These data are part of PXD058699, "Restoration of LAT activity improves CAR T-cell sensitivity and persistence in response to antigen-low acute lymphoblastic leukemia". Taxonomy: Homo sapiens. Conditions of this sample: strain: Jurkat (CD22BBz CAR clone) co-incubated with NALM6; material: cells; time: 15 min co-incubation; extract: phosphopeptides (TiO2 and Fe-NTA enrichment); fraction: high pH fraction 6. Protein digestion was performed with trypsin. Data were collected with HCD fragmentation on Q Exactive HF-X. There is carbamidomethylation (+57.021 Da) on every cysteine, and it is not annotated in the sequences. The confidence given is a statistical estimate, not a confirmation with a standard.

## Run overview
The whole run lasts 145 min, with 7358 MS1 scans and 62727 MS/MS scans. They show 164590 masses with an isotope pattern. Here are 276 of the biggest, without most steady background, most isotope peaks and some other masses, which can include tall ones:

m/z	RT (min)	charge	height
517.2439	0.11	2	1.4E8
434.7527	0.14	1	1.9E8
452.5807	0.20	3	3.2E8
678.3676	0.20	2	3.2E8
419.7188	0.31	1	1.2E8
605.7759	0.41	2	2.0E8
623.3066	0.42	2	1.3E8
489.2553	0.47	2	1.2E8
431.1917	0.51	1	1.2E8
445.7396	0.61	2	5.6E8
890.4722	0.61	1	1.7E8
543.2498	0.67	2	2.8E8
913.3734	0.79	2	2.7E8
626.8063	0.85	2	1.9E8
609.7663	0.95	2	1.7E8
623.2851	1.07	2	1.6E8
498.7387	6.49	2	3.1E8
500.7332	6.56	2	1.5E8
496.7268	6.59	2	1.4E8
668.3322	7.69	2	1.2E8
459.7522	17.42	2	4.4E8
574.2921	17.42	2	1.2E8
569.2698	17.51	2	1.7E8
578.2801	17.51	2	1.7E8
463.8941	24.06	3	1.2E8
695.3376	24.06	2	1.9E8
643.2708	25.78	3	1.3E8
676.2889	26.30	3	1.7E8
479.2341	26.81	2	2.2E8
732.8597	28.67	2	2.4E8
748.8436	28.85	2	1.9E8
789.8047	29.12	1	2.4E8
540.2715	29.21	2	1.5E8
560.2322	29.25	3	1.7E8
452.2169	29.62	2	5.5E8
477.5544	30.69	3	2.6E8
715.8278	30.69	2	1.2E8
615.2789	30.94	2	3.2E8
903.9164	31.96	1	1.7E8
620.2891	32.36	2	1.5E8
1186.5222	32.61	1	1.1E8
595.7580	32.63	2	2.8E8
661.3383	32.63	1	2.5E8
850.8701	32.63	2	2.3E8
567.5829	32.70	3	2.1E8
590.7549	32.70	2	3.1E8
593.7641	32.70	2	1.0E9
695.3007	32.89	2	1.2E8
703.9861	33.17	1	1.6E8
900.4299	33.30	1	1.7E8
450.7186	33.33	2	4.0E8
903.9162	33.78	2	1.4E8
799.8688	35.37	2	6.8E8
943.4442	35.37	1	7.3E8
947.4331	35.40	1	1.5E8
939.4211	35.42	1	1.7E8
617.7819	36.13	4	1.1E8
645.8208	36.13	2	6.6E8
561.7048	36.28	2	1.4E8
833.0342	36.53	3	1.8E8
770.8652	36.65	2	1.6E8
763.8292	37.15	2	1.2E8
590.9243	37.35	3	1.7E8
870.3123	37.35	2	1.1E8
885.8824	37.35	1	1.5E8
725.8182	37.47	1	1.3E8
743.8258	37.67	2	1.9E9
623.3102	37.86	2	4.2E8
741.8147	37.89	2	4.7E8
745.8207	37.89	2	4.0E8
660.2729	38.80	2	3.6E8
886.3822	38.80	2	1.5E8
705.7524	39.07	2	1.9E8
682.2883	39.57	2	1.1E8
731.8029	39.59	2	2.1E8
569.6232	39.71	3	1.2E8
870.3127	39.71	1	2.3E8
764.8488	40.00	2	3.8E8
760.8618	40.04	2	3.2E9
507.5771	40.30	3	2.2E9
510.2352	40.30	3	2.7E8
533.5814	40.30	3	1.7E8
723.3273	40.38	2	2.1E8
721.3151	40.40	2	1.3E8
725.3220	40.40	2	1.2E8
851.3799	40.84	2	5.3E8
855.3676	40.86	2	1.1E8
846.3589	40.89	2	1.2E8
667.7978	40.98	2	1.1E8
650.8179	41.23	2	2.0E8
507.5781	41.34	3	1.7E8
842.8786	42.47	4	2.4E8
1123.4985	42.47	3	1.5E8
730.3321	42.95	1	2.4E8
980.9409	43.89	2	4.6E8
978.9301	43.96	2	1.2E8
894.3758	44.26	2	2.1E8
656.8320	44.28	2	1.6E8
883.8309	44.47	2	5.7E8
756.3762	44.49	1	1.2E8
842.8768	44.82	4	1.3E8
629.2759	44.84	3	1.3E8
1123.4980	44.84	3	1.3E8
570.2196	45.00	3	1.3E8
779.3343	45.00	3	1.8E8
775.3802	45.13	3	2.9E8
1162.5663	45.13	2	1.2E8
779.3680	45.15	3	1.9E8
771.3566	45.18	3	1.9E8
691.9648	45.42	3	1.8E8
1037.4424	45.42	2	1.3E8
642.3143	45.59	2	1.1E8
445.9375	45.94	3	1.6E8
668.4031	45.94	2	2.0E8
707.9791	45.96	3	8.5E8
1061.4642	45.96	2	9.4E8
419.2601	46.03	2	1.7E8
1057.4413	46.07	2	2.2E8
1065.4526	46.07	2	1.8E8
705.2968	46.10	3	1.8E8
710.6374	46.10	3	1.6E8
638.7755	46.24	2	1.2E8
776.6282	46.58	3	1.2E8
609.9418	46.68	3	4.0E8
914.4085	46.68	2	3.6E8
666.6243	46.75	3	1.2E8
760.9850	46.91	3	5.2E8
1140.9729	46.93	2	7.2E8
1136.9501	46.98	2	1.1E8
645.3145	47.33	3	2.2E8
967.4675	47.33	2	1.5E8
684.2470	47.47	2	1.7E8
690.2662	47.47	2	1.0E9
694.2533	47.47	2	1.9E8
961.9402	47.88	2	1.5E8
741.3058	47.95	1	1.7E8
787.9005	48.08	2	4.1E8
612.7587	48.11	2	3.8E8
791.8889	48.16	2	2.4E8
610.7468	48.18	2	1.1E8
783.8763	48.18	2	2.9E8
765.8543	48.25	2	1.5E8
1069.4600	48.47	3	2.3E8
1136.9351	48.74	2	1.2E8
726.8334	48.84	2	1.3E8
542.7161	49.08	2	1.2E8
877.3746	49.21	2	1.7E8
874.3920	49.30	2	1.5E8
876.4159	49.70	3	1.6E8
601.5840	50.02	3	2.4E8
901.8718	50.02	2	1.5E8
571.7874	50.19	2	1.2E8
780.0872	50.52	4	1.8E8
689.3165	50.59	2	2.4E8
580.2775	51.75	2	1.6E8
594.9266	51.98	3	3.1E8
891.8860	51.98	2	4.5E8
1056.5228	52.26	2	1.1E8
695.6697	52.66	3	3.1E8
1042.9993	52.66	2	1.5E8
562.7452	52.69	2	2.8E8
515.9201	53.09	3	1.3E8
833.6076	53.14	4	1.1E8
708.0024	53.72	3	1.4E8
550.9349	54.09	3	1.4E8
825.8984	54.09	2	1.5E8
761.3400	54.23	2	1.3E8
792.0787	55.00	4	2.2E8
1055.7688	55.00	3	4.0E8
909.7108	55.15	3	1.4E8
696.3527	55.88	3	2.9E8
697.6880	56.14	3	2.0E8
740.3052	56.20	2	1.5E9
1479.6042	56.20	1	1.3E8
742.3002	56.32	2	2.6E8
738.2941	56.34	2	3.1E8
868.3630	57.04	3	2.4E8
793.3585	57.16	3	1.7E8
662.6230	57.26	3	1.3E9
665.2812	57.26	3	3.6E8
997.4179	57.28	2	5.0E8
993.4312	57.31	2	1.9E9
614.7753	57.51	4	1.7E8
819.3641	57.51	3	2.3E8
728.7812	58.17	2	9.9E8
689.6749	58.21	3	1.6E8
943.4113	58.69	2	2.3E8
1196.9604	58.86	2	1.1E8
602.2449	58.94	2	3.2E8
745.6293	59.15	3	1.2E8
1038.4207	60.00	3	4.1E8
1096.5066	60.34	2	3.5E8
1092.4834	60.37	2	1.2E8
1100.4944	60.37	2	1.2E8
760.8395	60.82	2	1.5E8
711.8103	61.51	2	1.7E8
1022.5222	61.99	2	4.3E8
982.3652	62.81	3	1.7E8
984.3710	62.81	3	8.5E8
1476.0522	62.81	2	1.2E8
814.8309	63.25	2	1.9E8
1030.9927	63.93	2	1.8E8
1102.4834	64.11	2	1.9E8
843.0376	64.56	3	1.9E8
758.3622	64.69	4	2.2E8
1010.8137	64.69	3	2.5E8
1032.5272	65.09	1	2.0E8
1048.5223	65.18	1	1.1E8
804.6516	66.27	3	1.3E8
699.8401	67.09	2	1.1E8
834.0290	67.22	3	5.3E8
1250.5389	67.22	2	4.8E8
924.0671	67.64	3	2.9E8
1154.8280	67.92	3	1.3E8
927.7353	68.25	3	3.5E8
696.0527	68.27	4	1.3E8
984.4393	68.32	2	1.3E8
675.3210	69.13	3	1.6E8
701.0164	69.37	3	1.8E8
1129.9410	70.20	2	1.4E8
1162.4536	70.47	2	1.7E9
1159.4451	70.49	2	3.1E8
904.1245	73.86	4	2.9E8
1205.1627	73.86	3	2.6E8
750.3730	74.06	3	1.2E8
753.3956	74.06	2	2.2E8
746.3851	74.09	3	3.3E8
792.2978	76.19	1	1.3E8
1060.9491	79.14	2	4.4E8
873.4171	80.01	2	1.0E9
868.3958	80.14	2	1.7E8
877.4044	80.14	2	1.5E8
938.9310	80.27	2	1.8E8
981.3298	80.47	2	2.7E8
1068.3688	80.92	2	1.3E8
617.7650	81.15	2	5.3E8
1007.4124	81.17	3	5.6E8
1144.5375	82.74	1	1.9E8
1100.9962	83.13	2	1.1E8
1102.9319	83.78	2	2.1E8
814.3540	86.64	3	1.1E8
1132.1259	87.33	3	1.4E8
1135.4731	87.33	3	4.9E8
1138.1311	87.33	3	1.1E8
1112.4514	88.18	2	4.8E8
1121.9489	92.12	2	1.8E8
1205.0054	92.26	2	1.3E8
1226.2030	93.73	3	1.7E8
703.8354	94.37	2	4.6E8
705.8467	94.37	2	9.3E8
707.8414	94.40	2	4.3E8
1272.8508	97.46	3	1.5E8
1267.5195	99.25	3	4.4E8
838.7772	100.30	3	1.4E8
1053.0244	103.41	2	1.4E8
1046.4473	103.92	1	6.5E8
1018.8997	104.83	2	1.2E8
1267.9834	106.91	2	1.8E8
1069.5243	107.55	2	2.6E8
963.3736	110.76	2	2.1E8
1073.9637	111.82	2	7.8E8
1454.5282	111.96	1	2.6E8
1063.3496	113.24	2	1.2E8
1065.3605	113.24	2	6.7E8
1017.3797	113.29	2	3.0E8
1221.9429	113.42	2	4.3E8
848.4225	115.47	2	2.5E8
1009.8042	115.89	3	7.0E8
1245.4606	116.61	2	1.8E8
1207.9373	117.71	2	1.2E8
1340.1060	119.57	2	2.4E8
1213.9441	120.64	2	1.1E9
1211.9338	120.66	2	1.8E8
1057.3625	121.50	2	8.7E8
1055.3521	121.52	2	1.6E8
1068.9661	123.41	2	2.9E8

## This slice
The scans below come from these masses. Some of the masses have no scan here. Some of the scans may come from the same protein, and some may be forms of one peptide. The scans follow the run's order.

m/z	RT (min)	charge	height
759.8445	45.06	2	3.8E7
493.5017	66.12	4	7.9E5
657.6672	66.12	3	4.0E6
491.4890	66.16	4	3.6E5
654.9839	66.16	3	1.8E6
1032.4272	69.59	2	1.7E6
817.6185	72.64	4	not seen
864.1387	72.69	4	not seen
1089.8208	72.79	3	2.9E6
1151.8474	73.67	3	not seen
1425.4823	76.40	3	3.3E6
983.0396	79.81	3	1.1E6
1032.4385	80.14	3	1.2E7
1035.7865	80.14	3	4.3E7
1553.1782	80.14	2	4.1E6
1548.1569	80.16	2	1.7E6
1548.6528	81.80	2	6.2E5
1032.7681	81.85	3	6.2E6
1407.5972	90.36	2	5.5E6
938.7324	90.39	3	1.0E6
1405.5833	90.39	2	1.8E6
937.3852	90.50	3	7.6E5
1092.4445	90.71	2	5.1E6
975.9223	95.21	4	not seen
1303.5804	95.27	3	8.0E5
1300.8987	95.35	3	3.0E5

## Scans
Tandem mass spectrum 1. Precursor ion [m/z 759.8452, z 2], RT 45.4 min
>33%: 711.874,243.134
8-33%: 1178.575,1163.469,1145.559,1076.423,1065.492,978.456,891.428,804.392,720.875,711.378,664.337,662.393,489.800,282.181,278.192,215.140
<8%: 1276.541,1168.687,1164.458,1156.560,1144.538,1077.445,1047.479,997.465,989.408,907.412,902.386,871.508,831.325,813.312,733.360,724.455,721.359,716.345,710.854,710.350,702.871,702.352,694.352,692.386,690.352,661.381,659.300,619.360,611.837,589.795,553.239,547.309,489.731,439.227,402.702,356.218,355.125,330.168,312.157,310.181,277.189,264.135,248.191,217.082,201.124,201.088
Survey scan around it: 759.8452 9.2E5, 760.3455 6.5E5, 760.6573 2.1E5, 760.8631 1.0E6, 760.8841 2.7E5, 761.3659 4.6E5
Peptide call: LELSSSAS(ph)PQEER(+6) (confident)
From: Activating molecule in BECN1-regulated autophagy protein 1 (AMBRA1, Q9C0C7)
Matched peaks: 243.134 -> b2 | 664.337 -> y5 | 1065.492 -> y10-H3PO4 | 215.140 -> a2 | 978.456 -> y9-H3PO4 | 891.428 -> y8-H3PO4 | 1178.575 -> y11-H3PO4 | 1163.469 -> y10 | 804.392 -> y7-H3PO4 | 1076.423 -> y9 | 733.360 -> y6-H3PO4 | 310.181 -> y2 | 989.408 -> y8 | 201.124 -> internal LS | 356.218 -> b3 | 831.325 -> y6 | 1276.541 -> y11 | 902.386 -> y7 | 710.854 -> parent-H3PO4²⁺ | 439.227 -> y3 | 312.157 -> internal ELS-H2O | 489.731 -> y9-H3PO4²⁺ | 330.168 -> internal ELS | 813.312 -> y6-H2O | 589.795 -> y11-H3PO4²⁺ | 402.702 -> y7-H3PO4²⁺

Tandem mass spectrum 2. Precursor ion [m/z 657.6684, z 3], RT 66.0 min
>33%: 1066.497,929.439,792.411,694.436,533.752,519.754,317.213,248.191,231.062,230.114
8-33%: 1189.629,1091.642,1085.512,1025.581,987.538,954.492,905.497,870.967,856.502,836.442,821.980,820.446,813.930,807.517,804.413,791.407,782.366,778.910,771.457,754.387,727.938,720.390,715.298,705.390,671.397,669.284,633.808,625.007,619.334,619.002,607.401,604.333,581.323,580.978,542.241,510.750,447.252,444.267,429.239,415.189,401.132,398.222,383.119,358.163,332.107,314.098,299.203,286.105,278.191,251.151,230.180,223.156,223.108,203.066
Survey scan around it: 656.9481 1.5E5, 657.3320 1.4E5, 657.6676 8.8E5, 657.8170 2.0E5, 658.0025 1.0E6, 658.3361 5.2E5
Peptide call: DDTSLHLFHISTGK(+4)S(ph)PK(+4) (confident)
From: Ankyrin repeat domain-containing protein 12 (ANKRD12, Q6UB98)
Matched peaks: 248.191 -> y2 | 792.411 -> y7 | 317.213 -> y3-H3PO4 | 533.752 -> b9²⁺ | 929.439 -> b8 | 694.436 -> y7-H3PO4 | 231.062 -> b2 | 1066.497 -> b9 | 203.066 -> a2 | 782.366 -> b7 | 251.151 -> internal LH | 401.132 -> b4-H2O | 669.284 -> b6 | 625.007 -> parent-H3PO4³⁺ | 671.397 -> y12-H3PO4²⁺ | 230.180 -> y2-H2O | 905.497 -> y8 | 778.910 -> b14²⁺ | 771.457 -> y14-H3PO4²⁺ | 720.390 -> y12²⁺ | 820.446 -> y14²⁺ | 398.222 -> internal HLF | 223.156 -> internal LH-CO | 807.517 -> y8-H3PO4 | 314.098 -> b3-H2O | 821.980 -> y15-H3PO4²⁺ | 332.107 -> b3 | 727.938 -> y13-H3PO4²⁺ | 604.333 -> y5 | 415.189 -> y3 | 870.967 -> y15²⁺ | 580.978 -> y15³⁺ | 607.401 -> y6-H3PO4 | 633.808 -> b11²⁺ | 1189.629 -> y10 | 1091.642 -> y10-H3PO4

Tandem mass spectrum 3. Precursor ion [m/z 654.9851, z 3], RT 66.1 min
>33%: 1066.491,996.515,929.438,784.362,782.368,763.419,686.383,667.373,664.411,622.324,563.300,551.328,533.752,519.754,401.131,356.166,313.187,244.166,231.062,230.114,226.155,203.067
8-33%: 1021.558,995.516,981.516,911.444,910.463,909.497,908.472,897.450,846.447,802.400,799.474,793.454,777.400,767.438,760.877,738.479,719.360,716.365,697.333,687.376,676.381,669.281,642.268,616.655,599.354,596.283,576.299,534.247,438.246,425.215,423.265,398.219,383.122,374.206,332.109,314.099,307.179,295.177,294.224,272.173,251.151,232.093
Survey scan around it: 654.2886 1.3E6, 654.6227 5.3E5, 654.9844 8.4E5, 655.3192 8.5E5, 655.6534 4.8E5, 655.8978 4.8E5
Relative to scan 2, the neutral mass is about 8.05 Da lighter. The peaks in common include scan 2's b2, b3, b6, b7, b8, b9 and b9²⁺. Shifted by that mass, divided by the ion's charge: that scan's y5 to 596.283, y7 to 784.362, y8 to 897.450, y12²⁺ to 716.365.
Peptide call: DDTSLHLFHISTGKS(ph)PK (confident)
From: Ankyrin repeat domain-containing protein 12 (ANKRD12, Q6UB98)
Matched peaks: 244.166 -> y2 | 784.362 -> y7 | 313.187 -> y3-H3PO4 | 533.752 -> b9²⁺ | 686.383 -> y7-H3PO4 | 929.438 -> b8 | 231.062 -> b2 | 1066.491 -> b9 | 622.324 -> parent-H3PO4³⁺ | 203.067 -> a2 | 782.368 -> b7 | 401.131 -> b4-H2O | 226.155 -> y2-H2O | 667.373 -> y12-H3PO4²⁺ | 251.151 -> internal LH | 669.281 -> b6 | 897.450 -> y8 | 716.365 -> y12²⁺ | 697.333 -> y6 | 767.438 -> y14-H3PO4²⁺ | 332.109 -> b3 | 799.474 -> y8-H3PO4 | 599.354 -> y6-H3PO4 | 314.099 -> b3-H2O | 596.283 -> y5 | 374.206 -> internal STGK | 398.219 -> internal HLF

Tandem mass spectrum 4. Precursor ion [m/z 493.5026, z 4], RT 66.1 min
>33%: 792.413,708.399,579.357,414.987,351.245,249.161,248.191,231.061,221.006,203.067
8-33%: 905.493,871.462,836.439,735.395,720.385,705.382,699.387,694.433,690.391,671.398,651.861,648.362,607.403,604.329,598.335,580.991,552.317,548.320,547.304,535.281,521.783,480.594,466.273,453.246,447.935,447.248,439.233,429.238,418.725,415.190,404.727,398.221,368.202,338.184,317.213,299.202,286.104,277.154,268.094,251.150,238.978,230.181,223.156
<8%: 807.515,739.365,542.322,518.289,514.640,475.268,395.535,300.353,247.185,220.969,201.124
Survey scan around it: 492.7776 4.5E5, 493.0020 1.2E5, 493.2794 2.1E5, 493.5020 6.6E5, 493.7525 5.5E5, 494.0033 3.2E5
Same neutral mass as scan 2, in a different charge state and at about the same time. Shared peaks include scan 2's b2, y2, y3, y5, y7, y8, y12²⁺ and y15³⁺.
Peptide call: DDTSLHLFHISTGK(+4)S(ph)PK(+4) (confident)
From: Ankyrin repeat domain-containing protein 12 (ANKRD12, Q6UB98)
Matched peaks: 248.191 -> y2 | 203.067 -> a2 | 231.061 -> b2 | 792.413 -> y7 | 317.213 -> y3-H3PO4 | 694.433 -> y7-H3PO4 | 230.181 -> y2-H2O | 705.382 -> y6 | 398.221 -> internal HLF | 547.304 -> y4 | 671.398 -> y12-H3PO4²⁺ | 604.329 -> y5 | 720.385 -> y12²⁺ | 480.594 -> y12³⁺ | 521.783 -> y9²⁺ | 651.861 -> y11²⁺ | 905.493 -> y8 | 338.184 -> internal SLH | 453.246 -> y8²⁺ | 580.991 -> y15³⁺ | 535.281 -> internal HLFH | 415.190 -> y3 | 607.403 -> y6-H3PO4 | 439.233 -> internal TSLH | 807.515 -> y8-H3PO4 | 518.289 -> y13³⁺

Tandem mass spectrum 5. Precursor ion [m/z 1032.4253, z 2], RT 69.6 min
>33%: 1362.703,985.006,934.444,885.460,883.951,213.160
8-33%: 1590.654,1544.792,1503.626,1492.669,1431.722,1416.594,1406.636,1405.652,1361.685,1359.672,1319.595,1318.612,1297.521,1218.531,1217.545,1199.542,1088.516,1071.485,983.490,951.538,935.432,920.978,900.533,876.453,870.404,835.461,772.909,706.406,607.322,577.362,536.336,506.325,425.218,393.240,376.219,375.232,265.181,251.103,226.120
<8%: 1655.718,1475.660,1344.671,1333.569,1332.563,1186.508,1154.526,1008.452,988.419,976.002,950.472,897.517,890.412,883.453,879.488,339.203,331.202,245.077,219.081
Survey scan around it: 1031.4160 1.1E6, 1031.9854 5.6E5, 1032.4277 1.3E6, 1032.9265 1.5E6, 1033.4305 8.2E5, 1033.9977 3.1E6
Peptide call: VLYSSTES(ph)S(ph)DEEALQNK(+4) (tentative); else VLYSST(ph)ES(ph)SDEEALQNK(+4) (doubtful); else VLYSST(ph)ESS(ph)DEEALQNK(+4) (doubtful); else VLYSS(ph)TES(ph)SDEEALQNK(+4) (doubtful)
From: Ankyrin repeat domain-containing protein 12 (ANKRD12, Q6UB98)
Matched peaks (best match): 213.160 -> b2 | 577.362 -> y5 | 265.181 -> y2 | 506.325 -> y4 | 376.219 -> b3 | 393.240 -> y3 | 706.406 -> y6 | 1590.654 -> y14-H3PO4 | 375.232 -> y3-H2O | 1503.626 -> y13-H3PO4 | 1416.594 -> y12-H3PO4 | 1186.508 -> y10-H3PO4 | 950.472 -> y8

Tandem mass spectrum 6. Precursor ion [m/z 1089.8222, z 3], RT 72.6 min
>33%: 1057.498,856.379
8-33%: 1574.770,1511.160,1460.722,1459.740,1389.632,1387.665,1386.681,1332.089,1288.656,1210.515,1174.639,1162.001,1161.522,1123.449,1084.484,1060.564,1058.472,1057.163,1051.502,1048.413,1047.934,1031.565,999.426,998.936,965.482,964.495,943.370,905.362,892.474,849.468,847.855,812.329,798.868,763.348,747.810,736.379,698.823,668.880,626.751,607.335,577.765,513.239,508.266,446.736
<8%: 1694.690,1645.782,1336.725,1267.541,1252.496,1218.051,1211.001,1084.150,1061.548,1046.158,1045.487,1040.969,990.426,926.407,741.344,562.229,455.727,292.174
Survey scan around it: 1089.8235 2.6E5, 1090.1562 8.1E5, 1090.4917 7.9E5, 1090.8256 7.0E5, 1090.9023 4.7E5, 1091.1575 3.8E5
Peptide call: R(+6)ER(+6)EES(ph)EDELEEANGNNPIDIEVDQNK(+4) (fairly confident)
From: REST corepressor 1 (RCOR1, Q9UKL0)
Matched peaks: 1174.639 -> y10 | 1459.740 -> y13 | 847.855 -> b13²⁺ | 1084.484 -> parent-NH3³⁺+i | 849.468 -> y7 | 812.329 -> b12²⁺ | 1060.564 -> y9-NH3 | 763.348 -> b12-H3PO4²⁺ | 1057.163 -> parent-H3PO4³⁺ | 964.495 -> y8 | 798.868 -> b13-H3PO4²⁺ | 736.379 -> y6 | 747.810 -> b11²⁺ | 508.266 -> y4 | 626.751 -> b9²⁺ | 607.335 -> y5 | 577.765 -> b9-H3PO4²⁺ | 513.239 -> b8-H3PO4²⁺ | 1123.449 -> b8 | 698.823 -> b11-H3PO4²⁺ | 1288.656 -> y11 | 1084.150 -> parent-NH3³⁺ | 990.426 -> b7-H2O | 1252.496 -> b9 | 562.229 -> b8²⁺ | 292.174 -> b2 | 1694.690 -> b13 | 455.727 -> b7-H3PO4²⁺

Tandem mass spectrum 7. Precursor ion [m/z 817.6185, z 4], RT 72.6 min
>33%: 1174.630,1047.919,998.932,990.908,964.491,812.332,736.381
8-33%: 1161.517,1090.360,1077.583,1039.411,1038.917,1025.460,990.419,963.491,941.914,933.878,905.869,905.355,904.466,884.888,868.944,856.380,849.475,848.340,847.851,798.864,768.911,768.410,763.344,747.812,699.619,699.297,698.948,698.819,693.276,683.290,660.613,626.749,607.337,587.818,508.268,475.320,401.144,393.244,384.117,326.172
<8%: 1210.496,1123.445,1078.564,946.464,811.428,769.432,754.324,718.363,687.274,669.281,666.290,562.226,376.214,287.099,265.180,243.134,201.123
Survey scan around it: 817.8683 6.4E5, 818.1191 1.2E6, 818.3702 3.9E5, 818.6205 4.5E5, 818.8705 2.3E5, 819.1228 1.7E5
The same neutral mass as scan 6, in a different charge state and at about the same time. Shared peaks include that scan's b12²⁺, b13²⁺, y4, y5, y6, y7, y8 and y10.
Peptide call: R(+6)ER(+6)EES(ph)EDELEEANGNNPIDIEVDQNK(+4) (fairly confident)
From: REST corepressor 1 (RCOR1, Q9UKL0)
Matched peaks: 964.491 -> y8 | 1174.630 -> y10 | 736.381 -> y6 | 812.332 -> b12²⁺ | 847.851 -> b13²⁺ | 747.812 -> b11²⁺ | 798.864 -> b13-H3PO4²⁺ | 1039.411 -> b17-NH3²⁺+i | 326.172 -> internal PID | 849.475 -> y7 | 763.344 -> b12-H3PO4²⁺ | 990.419 -> b16²⁺ | 587.818 -> y10²⁺ | 508.268 -> y4 | 607.337 -> y5 | 1077.583 -> y9 | 698.819 -> b11-H3PO4²⁺ | 683.290 -> b10²⁺ | 626.749 -> b9²⁺ | 1038.917 -> b17-NH3²⁺ | 393.244 -> y3 | 660.613 -> b16³⁺ | 1025.460 -> b8-H3PO4 | 718.363 -> y6-H2O | 1123.445 -> b8 | 562.226 -> b8²⁺ | 946.464 -> y8-H2O | 265.180 -> y2 | 376.214 -> y3-NH3 | 243.134 -> internal EL

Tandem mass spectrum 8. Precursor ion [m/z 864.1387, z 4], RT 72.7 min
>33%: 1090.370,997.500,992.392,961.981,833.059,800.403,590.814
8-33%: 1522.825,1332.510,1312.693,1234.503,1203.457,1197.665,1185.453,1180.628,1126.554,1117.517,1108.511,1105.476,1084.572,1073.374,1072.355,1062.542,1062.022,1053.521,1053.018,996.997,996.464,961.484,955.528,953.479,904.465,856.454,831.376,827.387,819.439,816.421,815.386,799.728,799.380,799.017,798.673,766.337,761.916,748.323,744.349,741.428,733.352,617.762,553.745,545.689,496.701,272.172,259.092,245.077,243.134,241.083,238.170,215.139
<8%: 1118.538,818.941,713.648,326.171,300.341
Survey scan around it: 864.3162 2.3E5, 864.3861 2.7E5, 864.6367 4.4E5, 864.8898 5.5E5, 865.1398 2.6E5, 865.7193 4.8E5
Peptide call: ER(+6)EES(ph)EDELEEANGNNPIDIEVDQNK(+4)ESK(+4) (confident)
From: REST corepressor 1 (RCOR1, Q9UKL0)
Matched peaks: 1090.370 -> b8 | 992.392 -> b8-H3PO4 | 590.814 -> y10-NH3²⁺ | 761.916 -> y13²⁺ | 1180.628 -> y10-NH3 | 1072.355 -> b8-H2O | 1522.825 -> y13 | 1203.457 -> b9 | 904.465 -> y16²⁺ | 1312.693 -> y11 | 1105.476 -> b9-H3PO4 | 259.092 -> internal EE | 1084.572 -> y9 | 243.134 -> internal EL | 1332.510 -> b10 | 1053.521 -> y19-NH3²⁺+i | 241.083 -> internal EE-H2O | 1197.665 -> y10 | 1234.503 -> b10-H3PO4 | 617.762 -> b10-H3PO4²⁺ | 496.701 -> b8-H3PO4²⁺ | 1185.453 -> b9-H2O | 1117.517 -> y20-NH3²⁺ | 748.323 -> b6-H3PO4 | 955.528 -> y8 | 215.139 -> internal EL-CO | 961.484 -> y17²⁺ | 545.689 -> b8²⁺ | 819.439 -> y14²⁺+i | 856.454 -> y7 | 996.997 -> y18²⁺ | 1053.018 -> y19-NH3²⁺ | 245.077 -> internal ED | 741.428 -> y6 | 238.170 -> y2 | 818.941 -> y14²⁺ | 326.171 -> internal PID

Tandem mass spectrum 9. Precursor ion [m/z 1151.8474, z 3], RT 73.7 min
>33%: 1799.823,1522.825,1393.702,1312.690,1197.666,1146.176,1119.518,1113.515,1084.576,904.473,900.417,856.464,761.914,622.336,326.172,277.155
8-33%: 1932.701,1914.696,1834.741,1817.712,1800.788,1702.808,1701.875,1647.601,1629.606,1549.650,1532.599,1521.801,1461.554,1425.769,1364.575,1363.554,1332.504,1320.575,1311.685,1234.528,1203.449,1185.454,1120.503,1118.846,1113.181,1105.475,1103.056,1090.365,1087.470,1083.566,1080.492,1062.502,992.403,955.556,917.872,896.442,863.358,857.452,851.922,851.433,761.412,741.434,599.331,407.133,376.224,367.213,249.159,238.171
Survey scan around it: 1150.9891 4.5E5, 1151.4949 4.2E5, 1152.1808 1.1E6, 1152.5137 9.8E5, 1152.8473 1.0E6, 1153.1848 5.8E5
The same neutral mass as scan 8, at another charge. The peaks in common include scan 8's y6, y7, y9, y10, y11, y13, y13²⁺ and y16²⁺.
Peptide call: ER(+6)EES(ph)EDELEEANGNNPIDIEVDQNK(+4)ESK(+4) (confident)
From: REST corepressor 1 (RCOR1, Q9UKL0)
Matched peaks: 1312.690 -> y11 | 1522.825 -> y13 | 1084.576 -> y9 | 761.914 -> y13²⁺ | 904.473 -> y16²⁺ | 1197.666 -> y10 | 856.464 -> y7 | 1146.176 -> parent-NH3³⁺ | 326.172 -> internal PID | 1203.449 -> b9 | 1234.528 -> b10-H3PO4 | 1332.504 -> b10 | 599.331 -> y10²⁺ | 238.171 -> y2 | 1105.475 -> b9-H3PO4 | 741.434 -> y6 | 1090.365 -> b8 | 1363.554 -> b11-H3PO4 | 1461.554 -> b11 | 992.403 -> b8-H3PO4 | 1914.696 -> b16-NH3 | 1185.454 -> b9-H2O | 1629.606 -> b13-NH3 | 1532.599 -> b12 | 1817.712 -> b15 | 367.213 -> y3 | 1425.769 -> y12 | 863.358 -> b7-H3PO4

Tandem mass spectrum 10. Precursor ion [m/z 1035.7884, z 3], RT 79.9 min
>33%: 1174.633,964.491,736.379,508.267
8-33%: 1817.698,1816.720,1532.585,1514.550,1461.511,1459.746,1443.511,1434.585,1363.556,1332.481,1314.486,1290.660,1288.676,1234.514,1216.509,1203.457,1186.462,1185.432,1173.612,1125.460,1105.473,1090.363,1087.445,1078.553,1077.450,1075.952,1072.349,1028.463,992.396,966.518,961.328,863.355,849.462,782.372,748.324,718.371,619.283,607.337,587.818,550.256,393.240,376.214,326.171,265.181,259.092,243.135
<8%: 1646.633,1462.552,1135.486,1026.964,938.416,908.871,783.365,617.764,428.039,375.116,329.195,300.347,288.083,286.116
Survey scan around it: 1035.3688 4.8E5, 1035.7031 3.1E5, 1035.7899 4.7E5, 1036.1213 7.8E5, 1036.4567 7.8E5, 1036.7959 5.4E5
Compared with scan 6, this peptide measures about 162.10 Da lighter. Recurring here: that scan's y4, y5, y6, y7, y8, y10, y11 and y13. Moved by the same mass: that scan's b8 to 961.328 (b7 here), b13 to 1532.585 (b12 here).
Peptide call: ER(+6)EES(ph)EDELEEANGNNPIDIEVDQNK(+4) (confident)
From: REST corepressor 1 (RCOR1, Q9UKL0)
Matched peaks: 1174.633 -> y10 | 964.491 -> y8 | 736.379 -> y6 | 508.267 -> y4 | 849.462 -> y7 | 607.337 -> y5 | 1203.457 -> b9 | 1090.363 -> b8 | 1234.514 -> b10-H3PO4 | 326.171 -> internal PID | 1332.481 -> b10 | 992.396 -> b8-H3PO4 | 587.818 -> y10²⁺ | 1288.676 -> y11 | 1105.473 -> b9-H3PO4 | 1314.486 -> b10-H2O | 1185.432 -> b9-H2O | 1363.556 -> b11-H3PO4 | 265.181 -> y2 | 1532.585 -> b12 | 1072.349 -> b8-H2O | 259.092 -> internal EE | 1459.746 -> y13 | 863.355 -> b7-H3PO4 | 1443.511 -> b11-H2O | 550.256 -> b4 | 1434.585 -> b12-H3PO4 | 393.240 -> y3 | 1817.698 -> b15 | 718.371 -> y6-H2O | 243.135 -> internal EL | 748.324 -> b6-H3PO4 | 376.214 -> y3-NH3 | 1514.550 -> b12-H2O | 961.328 -> b7 | 619.283 -> b5-H3PO4 | 617.764 -> b10-H3PO4²⁺ | 286.116 -> internal NGN | 1646.633 -> b13

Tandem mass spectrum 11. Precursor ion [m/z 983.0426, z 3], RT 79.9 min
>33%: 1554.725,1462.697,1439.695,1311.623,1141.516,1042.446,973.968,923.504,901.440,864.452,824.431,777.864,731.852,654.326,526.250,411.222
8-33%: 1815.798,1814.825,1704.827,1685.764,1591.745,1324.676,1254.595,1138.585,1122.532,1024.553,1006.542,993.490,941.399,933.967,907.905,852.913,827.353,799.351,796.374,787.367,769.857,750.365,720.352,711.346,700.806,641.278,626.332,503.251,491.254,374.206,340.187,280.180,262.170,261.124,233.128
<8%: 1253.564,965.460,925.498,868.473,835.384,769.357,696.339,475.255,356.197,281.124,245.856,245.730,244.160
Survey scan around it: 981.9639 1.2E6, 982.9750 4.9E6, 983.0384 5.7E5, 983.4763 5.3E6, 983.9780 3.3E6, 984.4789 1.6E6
Peptide call: LPQQDHT(ph)T(ph)TTDS(ph)EMEEPYLQESK (doubtful); else LPQQDHT(ph)TTT(ph)DS(ph)EMEEPYLQESK (doubtful); else LPQQDHT(ph)TT(ph)TDS(ph)EMEEPYLQESK (doubtful); else LPQQDHTT(ph)T(ph)TDS(ph)EMEEPYLQESK (doubtful)
From: Polyhomeotic-like protein 2 (PHC2, Q8IXK0), if the peptide is right
Matched peaks (best match): 864.452 -> y7 | 1122.532 -> y9 | 491.254 -> y4 | 993.490 -> y8 | 750.365 -> y6-NH3 | 1253.564 -> y10

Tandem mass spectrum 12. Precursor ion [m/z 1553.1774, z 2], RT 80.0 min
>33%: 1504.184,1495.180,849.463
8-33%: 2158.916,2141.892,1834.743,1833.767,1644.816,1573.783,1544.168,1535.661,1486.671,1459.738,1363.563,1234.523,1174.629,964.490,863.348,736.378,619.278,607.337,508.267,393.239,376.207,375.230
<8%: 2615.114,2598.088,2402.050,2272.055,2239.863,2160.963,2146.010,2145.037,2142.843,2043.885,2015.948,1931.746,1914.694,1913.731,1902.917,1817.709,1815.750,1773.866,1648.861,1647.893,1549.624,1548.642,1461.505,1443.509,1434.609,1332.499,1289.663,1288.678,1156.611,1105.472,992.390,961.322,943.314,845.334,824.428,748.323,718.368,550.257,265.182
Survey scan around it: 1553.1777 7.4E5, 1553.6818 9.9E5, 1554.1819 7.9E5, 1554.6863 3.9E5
The same neutral mass as scan 10, in a different charge state and at about the same time. Recurring here: that scan's y4, y5, y6, y7, y8, y10, y11 and y13.
Peptide call: ER(+6)EES(ph)EDELEEANGNNPIDIEVDQNK(+4) (confident)
From: REST corepressor 1 (RCOR1, Q9UKL0)
Matched peaks: 1504.184 -> parent-H3PO4²⁺ | 849.463 -> y7 | 1174.629 -> y10 | 1544.168 -> parent-H2O²⁺ | 736.378 -> y6 | 508.267 -> y4 | 964.490 -> y8 | 607.337 -> y5 | 393.239 -> y3 | 863.348 -> b7-H3PO4 | 2158.916 -> b19-H3PO4 | 1833.767 -> b16-H3PO4 | 376.207 -> y3-NH3 | 1459.738 -> y13 | 1644.816 -> y15 | 1234.523 -> b10-H3PO4 | 619.278 -> b5-H3PO4 | 375.230 -> y3-H2O | 1573.783 -> y14 | 1363.563 -> b11-H3PO4 | 2141.892 -> b18 | 1913.731 -> b16-H2O | 1773.866 -> y16 | 2145.037 -> y19 | 1288.678 -> y11 | 550.257 -> b4 | 1434.609 -> b12-H3PO4 | 1548.642 -> b13-H3PO4 | 2043.885 -> b18-H3PO4 | 2239.863 -> b19-NH3 | 943.314 -> b7-H2O | 748.323 -> b6-H3PO4 | 961.322 -> b7 | 1931.746 -> b16 | 265.182 -> y2 | 1817.709 -> b15 | 1105.472 -> b9-H3PO4 | 1914.694 -> b16-NH3 | 992.390 -> b8-H3PO4 | 2615.114 -> b23-H3PO4 | 1156.611 -> y10-H2O | 1443.509 -> b11-H2O | 1902.917 -> y17 | 1332.499 -> b10 | 2598.088 -> b22 | 718.368 -> y6-H2O

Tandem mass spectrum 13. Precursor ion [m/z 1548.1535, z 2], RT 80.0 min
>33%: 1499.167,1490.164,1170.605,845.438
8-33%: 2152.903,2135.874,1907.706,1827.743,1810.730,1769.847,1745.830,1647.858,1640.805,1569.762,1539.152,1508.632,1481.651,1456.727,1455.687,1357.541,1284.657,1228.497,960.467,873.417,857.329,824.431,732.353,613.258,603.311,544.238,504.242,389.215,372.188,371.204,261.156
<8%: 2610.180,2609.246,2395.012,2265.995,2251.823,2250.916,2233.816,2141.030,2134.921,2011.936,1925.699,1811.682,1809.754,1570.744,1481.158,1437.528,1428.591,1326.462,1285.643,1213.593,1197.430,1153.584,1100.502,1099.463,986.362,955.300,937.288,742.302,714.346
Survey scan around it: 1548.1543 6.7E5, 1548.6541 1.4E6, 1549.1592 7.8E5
Peptide call: EREES(ph)EDELEEANGNNPIDIEVDQNK (confident)
From: REST corepressor 1 (RCOR1, Q9UKL0)
Matched peaks: 1499.167 -> parent-H3PO4²⁺ | 845.438 -> y7 | 1170.605 -> y10 | 732.353 -> y6 | 1539.152 -> parent-H2O²⁺ | 960.467 -> y8 | 504.242 -> y4 | 389.215 -> y3 | 603.311 -> y5 | 372.188 -> y3-NH3 | 1827.743 -> b16-H3PO4 | 2152.903 -> b19-H3PO4 | 857.329 -> b7-H3PO4 | 1640.805 -> y15 | 371.204 -> y3-H2O | 2135.874 -> b18 | 1228.497 -> b10-H3PO4 | 1455.687 -> y13 | 1569.762 -> y14 | 1769.847 -> y16 | 1284.657 -> y11 | 544.238 -> b4 | 1907.706 -> b16-H2O | 261.156 -> y2 | 1357.541 -> b11-H3PO4 | 613.258 -> b5-H3PO4 | 2141.030 -> y19 | 955.300 -> b7 | 1428.591 -> b12-H3PO4 | 1925.699 -> b16 | 1099.463 -> b9-H3PO4 | 714.346 -> y6-H2O | 742.302 -> b6-H3PO4 | 1153.584 -> y10-NH3 | 2265.995 -> b20-H3PO4 | 1437.528 -> b11-H2O | 1811.682 -> b15 | 1326.462 -> b10 | 937.288 -> b7-H2O | 2395.012 -> b21-H3PO4 | 2011.936 -> y18 | 2233.816 -> b19-NH3 | 986.362 -> b8-H3PO4 | 1197.430 -> b9

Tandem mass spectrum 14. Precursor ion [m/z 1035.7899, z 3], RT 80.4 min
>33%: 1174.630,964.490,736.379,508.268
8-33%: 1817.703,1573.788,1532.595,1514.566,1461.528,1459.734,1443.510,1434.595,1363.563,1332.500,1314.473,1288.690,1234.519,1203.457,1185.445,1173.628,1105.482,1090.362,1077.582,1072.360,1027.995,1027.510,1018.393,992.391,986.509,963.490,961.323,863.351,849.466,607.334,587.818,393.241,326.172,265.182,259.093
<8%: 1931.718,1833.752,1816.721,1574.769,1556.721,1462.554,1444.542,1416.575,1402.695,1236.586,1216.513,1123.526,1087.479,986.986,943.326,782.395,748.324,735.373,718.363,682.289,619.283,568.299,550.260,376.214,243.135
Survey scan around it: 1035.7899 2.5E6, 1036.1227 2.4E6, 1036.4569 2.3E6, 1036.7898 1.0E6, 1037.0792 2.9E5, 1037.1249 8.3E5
Same precursor as scan 10 and at about the same time. The peaks in common include that scan's y5, y6, y7, y8, y10, y10²⁺, y11 and y13.
Peptide call: ER(+6)EES(ph)EDELEEANGNNPIDIEVDQNK(+4) (confident)
From: REST corepressor 1 (RCOR1, Q9UKL0)
Matched peaks: 1174.630 -> y10 | 964.490 -> y8 | 736.379 -> y6 | 508.268 -> y4 | 607.334 -> y5 | 849.466 -> y7 | 1090.362 -> b8 | 587.818 -> y10²⁺ | 1203.457 -> b9 | 1332.500 -> b10 | 1234.519 -> b10-H3PO4 | 992.391 -> b8-H3PO4 | 1185.445 -> b9-H2O | 326.172 -> internal PID | 1288.690 -> y11 | 1363.563 -> b11-H3PO4 | 1072.360 -> b8-H2O | 1077.582 -> y9 | 1105.482 -> b9-H3PO4 | 1459.734 -> y13 | 1461.528 -> b11 | 265.182 -> y2 | 1434.595 -> b12-H3PO4 | 1314.473 -> b10-H2O | 393.241 -> y3 | 1573.788 -> y14 | 1443.510 -> b11-H2O | 1532.595 -> b12 | 863.351 -> b7-H3PO4 | 1514.566 -> b12-H2O | 259.093 -> internal EE | 961.323 -> b7 | 1817.703 -> b15 | 550.260 -> b4 | 376.214 -> y3-NH3 | 682.289 -> b11-H3PO4²⁺ | 943.326 -> b7-H2O | 748.324 -> b6-H3PO4 | 1833.752 -> b16-H3PO4 | 243.135 -> internal EL | 568.299 -> internal PIDIE | 718.363 -> y6-H2O | 1402.695 -> y12 | 1931.718 -> b16 | 1556.721 -> y14-NH3 | 619.283 -> b5-H3PO4

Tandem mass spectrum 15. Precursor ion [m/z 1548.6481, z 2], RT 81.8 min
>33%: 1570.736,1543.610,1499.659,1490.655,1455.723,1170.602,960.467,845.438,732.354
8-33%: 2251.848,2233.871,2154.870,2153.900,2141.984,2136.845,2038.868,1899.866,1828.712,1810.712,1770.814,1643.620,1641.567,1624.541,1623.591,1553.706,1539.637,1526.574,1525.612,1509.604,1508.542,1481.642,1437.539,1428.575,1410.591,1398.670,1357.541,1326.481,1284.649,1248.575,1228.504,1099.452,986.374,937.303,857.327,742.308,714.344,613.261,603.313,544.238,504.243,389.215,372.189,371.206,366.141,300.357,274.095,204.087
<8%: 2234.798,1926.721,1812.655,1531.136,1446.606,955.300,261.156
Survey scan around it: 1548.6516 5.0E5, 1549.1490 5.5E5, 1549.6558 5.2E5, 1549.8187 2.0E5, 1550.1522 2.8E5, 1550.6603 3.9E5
Against scan 13, this peptide measures about 0.99 Da heavier. The peaks in common include that scan's y3, y4, y5, y6, y7, y8, y10 and y11. Shifted by that mass: that scan's b15 to 1812.655, b16 to 1926.721, b18 to 2136.845, y14 to 1570.736, y16 to 1770.814.
Peptide call: EREES(ph)EDELEEAN(deam)GNNPIDIEVDQNK (fairly confident)
From: REST corepressor 1 (RCOR1, Q9UKL0)
Matched peaks: 1499.659 -> parent-H3PO4²⁺ | 1455.723 -> y13 | 1543.610 -> b13-H3PO4 | 845.438 -> y7 | 1570.736 -> y14 | 960.467 -> y8 | 1170.602 -> y10 | 732.354 -> y6 | 504.243 -> y4 | 1428.575 -> b12-H3PO4 | 1526.574 -> b12 | 1641.567 -> b13 | 1539.637 -> parent-H2O²⁺ | 603.313 -> y5 | 1623.591 -> b13-H2O | 389.215 -> y3 | 372.189 -> y3-NH3 | 857.327 -> b7-H3PO4 | 2153.900 -> b19-H3PO4 | 1624.541 -> b13-NH3 | 1228.504 -> b10-H3PO4 | 1508.542 -> b12-H2O | 371.206 -> y3-H2O | 1828.712 -> b16-H3PO4 | 1284.649 -> y11 | 1357.541 -> b11-H3PO4 | 1770.814 -> y16 | 544.238 -> b4 | 937.303 -> b7-H2O | 2136.845 -> b18 | 2141.984 -> y19 | 2251.848 -> b19 | 742.308 -> b6-H3PO4 | 613.261 -> b5-H3PO4 | 1553.706 -> y14-NH3 | 986.374 -> b8-H3PO4 | 1326.481 -> b10 | 1398.670 -> y12 | 2233.871 -> b19-H2O | 1099.452 -> b9-H3PO4 | 1899.866 -> y17 | 714.344 -> y6-H2O | 2038.868 -> b18-H3PO4 | 261.156 -> y2 | 1926.721 -> b16 | 2234.798 -> b19-NH3 | 955.300 -> b7 | 1812.655 -> b15

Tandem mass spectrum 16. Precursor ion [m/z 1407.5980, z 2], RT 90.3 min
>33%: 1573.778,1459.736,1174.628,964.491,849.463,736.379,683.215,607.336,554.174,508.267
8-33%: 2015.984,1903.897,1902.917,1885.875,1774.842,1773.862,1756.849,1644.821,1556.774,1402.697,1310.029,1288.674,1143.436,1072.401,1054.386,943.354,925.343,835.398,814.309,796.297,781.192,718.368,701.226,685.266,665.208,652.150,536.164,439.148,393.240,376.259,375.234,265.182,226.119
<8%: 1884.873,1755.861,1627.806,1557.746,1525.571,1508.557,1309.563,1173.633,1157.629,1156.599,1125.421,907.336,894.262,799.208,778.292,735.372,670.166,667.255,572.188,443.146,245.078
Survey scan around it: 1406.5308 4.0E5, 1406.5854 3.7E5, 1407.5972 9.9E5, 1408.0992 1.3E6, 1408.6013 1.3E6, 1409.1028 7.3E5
Against scan 12, this peptide measures about 291.16 Da lighter. Shared peaks include scan 12's y8, y10, y11, y13, y14, y15, y16 and y17. Shifted by that mass: that scan's b7 to 670.166 (b5 here).
Peptide call: EES(ph)EDELEEANGNNPIDIEVDQNK(+4) (confident)
From: REST corepressor 1 (RCOR1, Q9UKL0)
Matched peaks: 1174.628 -> y10 | 736.379 -> y6 | 964.491 -> y8 | 508.267 -> y4 | 849.463 -> y7 | 607.336 -> y5 | 1459.736 -> y13 | 1573.778 -> y14 | 1644.821 -> y15 | 1773.862 -> y16 | 814.309 -> b7-H3PO4 | 1288.674 -> y11 | 701.226 -> b6-H3PO4 | 1902.917 -> y17 | 943.354 -> b8-H3PO4 | 781.192 -> b6-H2O | 265.182 -> y2 | 1143.436 -> b10-H3PO4 | 1072.401 -> b9-H3PO4 | 393.240 -> y3 | 652.150 -> b5-H2O | 718.368 -> y6-H2O | 1885.875 -> y17-NH3 | 1756.849 -> y16-NH3 | 2015.984 -> y18 | 1755.861 -> y16-H2O | 670.166 -> b5 | 245.078 -> internal ED | 799.208 -> b6 | 572.188 -> b5-H3PO4

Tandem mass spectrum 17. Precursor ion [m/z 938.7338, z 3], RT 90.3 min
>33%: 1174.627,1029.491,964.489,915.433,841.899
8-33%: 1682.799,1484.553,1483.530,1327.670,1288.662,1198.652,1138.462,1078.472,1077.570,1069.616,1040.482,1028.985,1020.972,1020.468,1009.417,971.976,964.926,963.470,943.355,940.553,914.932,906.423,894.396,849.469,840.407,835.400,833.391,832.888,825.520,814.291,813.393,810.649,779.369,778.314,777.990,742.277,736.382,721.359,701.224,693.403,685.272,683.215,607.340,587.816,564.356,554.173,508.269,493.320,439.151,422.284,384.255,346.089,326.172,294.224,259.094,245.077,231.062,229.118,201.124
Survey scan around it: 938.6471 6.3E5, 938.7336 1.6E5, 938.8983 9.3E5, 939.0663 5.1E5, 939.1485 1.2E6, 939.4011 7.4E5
The same neutral mass as scan 16, at another charge and at about the same time. The peaks in common include scan 16's y4, y5, y6, y7, y8, y10 and y11.
Peptide call: EES(ph)EDELEEANGNNPIDIEVDQNK(+4) (fairly confident)
From: REST corepressor 1 (RCOR1, Q9UKL0)
Matched peaks: 1174.627 -> y10 | 964.489 -> y8 | 736.382 -> y6 | 508.269 -> y4 | 849.469 -> y7 | 587.816 -> y10²⁺ | 721.359 -> y13-H2O²⁺ | 607.340 -> y5 | 326.172 -> internal PID | 701.224 -> b6-H3PO4 | 943.355 -> b8-H3PO4 | 1288.662 -> y11 | 259.094 -> b2 | 1077.570 -> y9

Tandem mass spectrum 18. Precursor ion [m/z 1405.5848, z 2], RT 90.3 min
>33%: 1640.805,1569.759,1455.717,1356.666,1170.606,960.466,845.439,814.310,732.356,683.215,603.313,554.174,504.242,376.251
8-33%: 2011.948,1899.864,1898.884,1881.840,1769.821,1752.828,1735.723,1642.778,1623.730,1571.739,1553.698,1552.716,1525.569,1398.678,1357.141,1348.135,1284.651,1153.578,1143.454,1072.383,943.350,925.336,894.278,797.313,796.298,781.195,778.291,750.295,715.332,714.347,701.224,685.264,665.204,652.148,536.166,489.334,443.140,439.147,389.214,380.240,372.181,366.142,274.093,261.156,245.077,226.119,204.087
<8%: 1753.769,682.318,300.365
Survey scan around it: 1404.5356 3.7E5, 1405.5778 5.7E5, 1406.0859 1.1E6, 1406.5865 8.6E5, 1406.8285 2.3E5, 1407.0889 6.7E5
Compared with scan 17, the neutral mass is about 4.02 Da lighter. Shifted by that mass: scan 17's y4 to 504.242, y5 to 603.313, y6 to 732.356, y7 to 845.439, y8 to 960.466.
Peptide call: EES(ph)EDELEEANGNNPIDIEVDQNK (confident)
From: REST corepressor 1 (RCOR1, Q9UKL0)
Matched peaks: 1170.606 -> y10 | 732.356 -> y6 | 960.466 -> y8 | 504.242 -> y4 | 845.439 -> y7 | 603.313 -> y5 | 1455.717 -> y13 | 1569.759 -> y14 | 1640.805 -> y15 | 814.310 -> b7-H3PO4 | 1284.651 -> y11 | 1769.821 -> y16 | 701.224 -> b6-H3PO4 | 1898.884 -> y17 | 261.156 -> y2 | 943.350 -> b8-H3PO4 | 781.195 -> b6-H2O | 389.214 -> y3 | 1752.828 -> y16-NH3 | 714.347 -> y6-H2O | 652.148 -> b5-H2O | 1143.454 -> b10-H3PO4 | 1881.840 -> y17-NH3 | 1552.716 -> y14-NH3 | 1398.678 -> y12 | 2011.948 -> y18 | 894.278 -> b7-H2O | 245.077 -> internal ED | 1153.578 -> y10-NH3 | 715.332 -> y6-NH3

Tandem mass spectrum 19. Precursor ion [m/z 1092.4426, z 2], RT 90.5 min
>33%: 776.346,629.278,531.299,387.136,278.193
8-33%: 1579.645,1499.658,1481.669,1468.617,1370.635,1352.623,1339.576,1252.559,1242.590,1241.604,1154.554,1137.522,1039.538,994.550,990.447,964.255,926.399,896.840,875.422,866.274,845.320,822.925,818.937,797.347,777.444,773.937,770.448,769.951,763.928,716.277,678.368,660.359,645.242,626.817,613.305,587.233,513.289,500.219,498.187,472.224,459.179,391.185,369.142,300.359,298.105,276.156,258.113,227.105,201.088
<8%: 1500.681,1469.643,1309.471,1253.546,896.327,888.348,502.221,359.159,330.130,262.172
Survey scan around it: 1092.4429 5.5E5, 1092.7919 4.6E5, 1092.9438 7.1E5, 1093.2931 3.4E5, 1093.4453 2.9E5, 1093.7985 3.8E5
Peptide call: AEGEAEEESDFDVFPSS(ph)PR(+6) (fairly confident)
From: Hsp90 co-chaperone Cdc37-like 1 (CDC37L1, Q7L3B6)
Matched peaks: 629.278 -> y5 | 278.193 -> y2 | 531.299 -> y5-H3PO4 | 776.346 -> y6 | 678.368 -> y6-H3PO4 | 258.113 -> b3 | 201.088 -> b2 | 1339.576 -> y11 | 1241.604 -> y11-H3PO4 | 369.142 -> b4-H2O | 875.422 -> y7 | 1137.522 -> y9 | 990.447 -> y8 | 1370.635 -> y12-H3PO4 | 777.444 -> y7-H3PO4 | 845.320 -> b8 | 1468.617 -> y12 | 1039.538 -> y9-H3PO4 | 1579.645 -> y13-H2O | 587.233 -> b6 | 1154.554 -> y10-H3PO4 | 716.277 -> b7 | 1309.471 -> b12 | 330.130 -> internal EAE

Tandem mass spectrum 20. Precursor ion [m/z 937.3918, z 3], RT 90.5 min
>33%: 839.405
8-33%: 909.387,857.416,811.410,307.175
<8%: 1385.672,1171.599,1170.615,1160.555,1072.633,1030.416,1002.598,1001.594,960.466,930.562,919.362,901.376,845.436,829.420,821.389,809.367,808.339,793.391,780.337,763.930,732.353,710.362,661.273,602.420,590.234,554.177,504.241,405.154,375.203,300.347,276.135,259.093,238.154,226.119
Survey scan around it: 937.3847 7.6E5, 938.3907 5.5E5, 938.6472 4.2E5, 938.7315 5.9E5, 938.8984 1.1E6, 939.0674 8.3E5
The same neutral mass as scan 18, at another charge and at about the same time. Shared peaks include scan 18's y4, y6, y7, y8 and y10.
Peptide call: EES(ph)EDELEEANGNNPIDIEVDQNK (fairly confident)
From: REST corepressor 1 (RCOR1, Q9UKL0)
Matched peaks: 1170.615 -> y10 | 960.466 -> y8 | 732.353 -> y6 | 259.093 -> b2 | 845.436 -> y7 | 504.241 -> y4

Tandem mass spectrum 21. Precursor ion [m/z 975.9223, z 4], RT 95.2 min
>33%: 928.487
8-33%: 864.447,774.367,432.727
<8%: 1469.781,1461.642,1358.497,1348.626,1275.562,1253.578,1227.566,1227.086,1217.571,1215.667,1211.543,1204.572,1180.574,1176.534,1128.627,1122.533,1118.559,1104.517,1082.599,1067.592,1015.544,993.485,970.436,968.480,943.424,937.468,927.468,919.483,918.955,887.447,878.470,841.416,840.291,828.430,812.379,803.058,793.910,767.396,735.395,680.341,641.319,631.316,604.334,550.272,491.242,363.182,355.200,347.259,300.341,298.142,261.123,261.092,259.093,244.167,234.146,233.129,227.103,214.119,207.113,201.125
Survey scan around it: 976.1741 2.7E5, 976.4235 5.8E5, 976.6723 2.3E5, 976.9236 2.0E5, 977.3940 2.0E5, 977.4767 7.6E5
Peptide call: YAQGFLPEKLPQQDHTTT(ph)TDS(ph)EMEEPYLQESK (doubtful); else YAQGFLPEKLPQQDHTT(ph)TTDS(ph)EMEEPYLQESK (doubtful); else YAQGFLPEKLPQQDHTTTT(ph)DS(ph)EMEEPYLQESK (doubtful); else YAQGFLPEKLPQQDHT(ph)TTTDS(ph)EMEEPYLQESK (doubtful)
From: Polyhomeotic-like protein 2 (PHC2, Q8IXK0), if the peptide is right
Matched peaks (best match): 864.447 -> y7 | 432.727 -> y7²⁺ | 993.485 -> y8 | 491.242 -> y4 | 604.334 -> y5 | 1122.533 -> y9 | 767.396 -> y6 | 234.146 -> y2 | 1275.562 -> b22-H3PO4²⁺ | 1253.578 -> y10 | 680.341 -> b6 | 927.468 -> b16²⁺ | 207.113 -> a2 | 918.955 -> b16-NH3²⁺ | 355.200 -> internal PEK | 1104.517 -> y9-H2O | 1176.534 -> b20²⁺

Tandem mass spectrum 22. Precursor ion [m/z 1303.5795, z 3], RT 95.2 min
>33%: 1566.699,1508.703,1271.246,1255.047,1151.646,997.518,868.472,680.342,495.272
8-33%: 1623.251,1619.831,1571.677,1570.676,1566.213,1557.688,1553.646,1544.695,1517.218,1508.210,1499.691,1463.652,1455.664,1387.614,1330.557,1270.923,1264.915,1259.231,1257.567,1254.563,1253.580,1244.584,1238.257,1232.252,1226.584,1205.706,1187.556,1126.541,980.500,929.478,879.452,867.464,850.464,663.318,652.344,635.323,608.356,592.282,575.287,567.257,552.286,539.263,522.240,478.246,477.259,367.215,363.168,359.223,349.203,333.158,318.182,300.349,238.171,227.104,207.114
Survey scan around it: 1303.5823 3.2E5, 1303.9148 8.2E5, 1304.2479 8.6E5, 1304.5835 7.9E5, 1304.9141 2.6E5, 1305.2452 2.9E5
Peptide call: YAQGFLPEK(+4)LPQQDHTT(ph)TTDS(ph)EMEEPYLQESK(+4) (doubtful); else YAQGFLPEK(+4)LPQQDHTTT(ph)TDS(ph)EMEEPYLQESK(+4) (doubtful); else YAQGFLPEK(+4)LPQQDHTTTT(ph)DS(ph)EMEEPYLQESK(+4) (doubtful)
From: Polyhomeotic-like protein 2 (PHC2, Q8IXK0)
Matched peaks (best match): 868.472 -> y7 | 1151.646 -> b10 | 997.518 -> y8 | 495.272 -> y4 | 680.342 -> b6 | 608.356 -> y5 | 238.171 -> y2 | 1270.923 -> parent-H3PO4³⁺ | 567.257 -> b5 | 1455.664 -> y12-H3PO4 | 652.344 -> a6 | 1553.646 -> y12 | 1566.213 -> y26-H3PO4²⁺ | 1330.557 -> y22-H3PO4²⁺ | 539.263 -> a5 | 1619.831 -> b14 | 227.104 -> internal PE | 367.215 -> y3 | 363.168 -> b3 | 663.318 -> b6-NH3 | 359.223 -> internal PEK(+4) | 349.203 -> y3-H2O | 318.182 -> internal GFL | 478.246 -> y4-NH3 | 207.114 -> a2 | 333.158 -> internal QGF | 850.464 -> y7-H2O | 477.259 -> y4-H2O | 929.478 -> b16²⁺

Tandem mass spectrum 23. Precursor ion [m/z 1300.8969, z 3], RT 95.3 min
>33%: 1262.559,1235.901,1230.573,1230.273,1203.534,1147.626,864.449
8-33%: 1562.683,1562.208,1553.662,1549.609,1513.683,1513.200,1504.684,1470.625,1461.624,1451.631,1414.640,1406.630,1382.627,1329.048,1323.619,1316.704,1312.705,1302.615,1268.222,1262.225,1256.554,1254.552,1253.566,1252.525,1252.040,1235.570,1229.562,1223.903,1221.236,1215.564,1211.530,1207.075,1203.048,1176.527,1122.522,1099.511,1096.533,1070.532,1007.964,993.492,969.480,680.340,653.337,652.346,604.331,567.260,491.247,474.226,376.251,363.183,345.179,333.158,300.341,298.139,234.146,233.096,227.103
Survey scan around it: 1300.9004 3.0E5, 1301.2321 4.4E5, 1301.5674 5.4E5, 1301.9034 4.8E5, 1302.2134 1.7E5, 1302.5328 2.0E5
Peptide call: YAQGFLPEKLPQQDHT(ph)TTTDS(ph)EMEEPYLQESK (doubtful); else YAQGFLPEKLPQQDHTT(ph)TTDS(ph)EMEEPYLQESK (doubtful); else YAQGFLPEKLPQQDHTTT(ph)TDS(ph)EMEEPYLQESK (doubtful); else YAQGFLPEKLPQQDHTTTT(ph)DS(ph)EMEEPYLQESK (doubtful)
From: Polyhomeotic-like protein 2 (PHC2, Q8IXK0)
Matched peaks (best match): 864.449 -> y7 | 1147.626 -> b10 | 491.247 -> y4 | 604.331 -> y5 | 1253.566 -> y10 | 680.340 -> b6 | 234.146 -> y2 | 993.492 -> y8 | 567.260 -> b5 | 1268.222 -> parent-H3PO4³⁺ | 1451.631 -> y12-H3PO4 | 1553.662 -> y25-H2O²⁺ | 474.226 -> y4-NH3 | 363.183 -> y3 | 1235.570 -> y10-H2O | 1122.522 -> y9 | 1562.208 -> y26-H3PO4²⁺ | 652.346 -> a6 | 1549.609 -> y12 | 1382.627 -> y11 | 1176.527 -> b20²⁺ | 345.179 -> y3-H2O | 333.158 -> internal QGF

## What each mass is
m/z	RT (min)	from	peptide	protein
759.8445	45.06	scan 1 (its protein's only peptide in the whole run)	LELSSSAS(ph)PQEER(+6)	AMBRA1 (rests on one peptide)
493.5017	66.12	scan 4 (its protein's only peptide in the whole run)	DDTSLHLFHISTGK(+4)S(ph)PK(+4)	ANKRD12 (rests on one peptide)
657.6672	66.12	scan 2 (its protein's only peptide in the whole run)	DDTSLHLFHISTGK(+4)S(ph)PK(+4)	ANKRD12 (rests on one peptide)
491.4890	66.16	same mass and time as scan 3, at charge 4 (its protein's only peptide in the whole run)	DDTSLHLFHISTGKS(ph)PK	ANKRD12 (rests on one peptide)
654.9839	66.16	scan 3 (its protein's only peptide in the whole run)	DDTSLHLFHISTGKS(ph)PK	ANKRD12 (rests on one peptide)
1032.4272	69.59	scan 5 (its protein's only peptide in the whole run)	VLYSSTES(ph)S(ph)DEEALQNK(+4) (site uncertain)	ANKRD12 (rests on one peptide)
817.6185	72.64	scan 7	R(+6)ER(+6)EES(ph)EDELEEANGNNPIDIEVDQNK(+4)	RCOR1
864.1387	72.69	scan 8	ER(+6)EES(ph)EDELEEANGNNPIDIEVDQNK(+4)ESK(+4)	RCOR1
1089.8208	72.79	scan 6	R(+6)ER(+6)EES(ph)EDELEEANGNNPIDIEVDQNK(+4)	RCOR1
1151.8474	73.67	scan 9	ER(+6)EES(ph)EDELEEANGNNPIDIEVDQNK(+4)ESK(+4)	RCOR1
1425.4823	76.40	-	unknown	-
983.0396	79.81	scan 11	LPQQDHT(ph)T(ph)TTDS(ph)EMEEPYLQESK (only a guess)	PHC2, if the peptide is right
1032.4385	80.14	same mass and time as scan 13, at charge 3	EREES(ph)EDELEEANGNNPIDIEVDQNK	RCOR1
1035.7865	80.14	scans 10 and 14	ER(+6)EES(ph)EDELEEANGNNPIDIEVDQNK(+4)	RCOR1
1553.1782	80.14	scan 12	ER(+6)EES(ph)EDELEEANGNNPIDIEVDQNK(+4)	RCOR1
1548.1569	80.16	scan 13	EREES(ph)EDELEEANGNNPIDIEVDQNK	RCOR1
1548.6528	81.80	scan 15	EREES(ph)EDELEEAN(deam)GNNPIDIEVDQNK	RCOR1
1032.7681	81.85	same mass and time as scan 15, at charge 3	EREES(ph)EDELEEAN(deam)GNNPIDIEVDQNK	RCOR1
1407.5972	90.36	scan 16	EES(ph)EDELEEANGNNPIDIEVDQNK(+4)	RCOR1
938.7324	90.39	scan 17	EES(ph)EDELEEANGNNPIDIEVDQNK(+4)	RCOR1
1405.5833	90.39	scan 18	EES(ph)EDELEEANGNNPIDIEVDQNK	RCOR1
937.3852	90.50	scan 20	EES(ph)EDELEEANGNNPIDIEVDQNK	RCOR1
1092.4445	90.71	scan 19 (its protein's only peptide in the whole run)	AEGEAEEESDFDVFPSS(ph)PR(+6)	CDC37L1 (rests on one peptide)
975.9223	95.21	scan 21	YAQGFLPEKLPQQDHTTT(ph)TDS(ph)EMEEPYLQESK (only a guess)	PHC2, if the peptide is right
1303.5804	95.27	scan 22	YAQGFLPEK(+4)LPQQDHTT(ph)TTDS(ph)EMEEPYLQESK(+4) (site uncertain)	PHC2
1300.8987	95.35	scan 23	YAQGFLPEKLPQQDHT(ph)TTTDS(ph)EMEEPYLQESK (site uncertain)	PHC2

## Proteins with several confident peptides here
- Scans 2, 3, 4 and 5: 2 peptides of Ankyrin repeat domain-containing protein 12 (ANKRD12, Q6UB98). These scans cover residues 421-437 and 529-545 of its 2062 residues.
- Scans 6, 7, 8, 9, 10, 12, 13, 14, 15, 16, 17, 18 and 20: 4 peptides of REST corepressor 1 (RCOR1, Q9UKL0). These scans cover residues 255-284 of its 485 residues.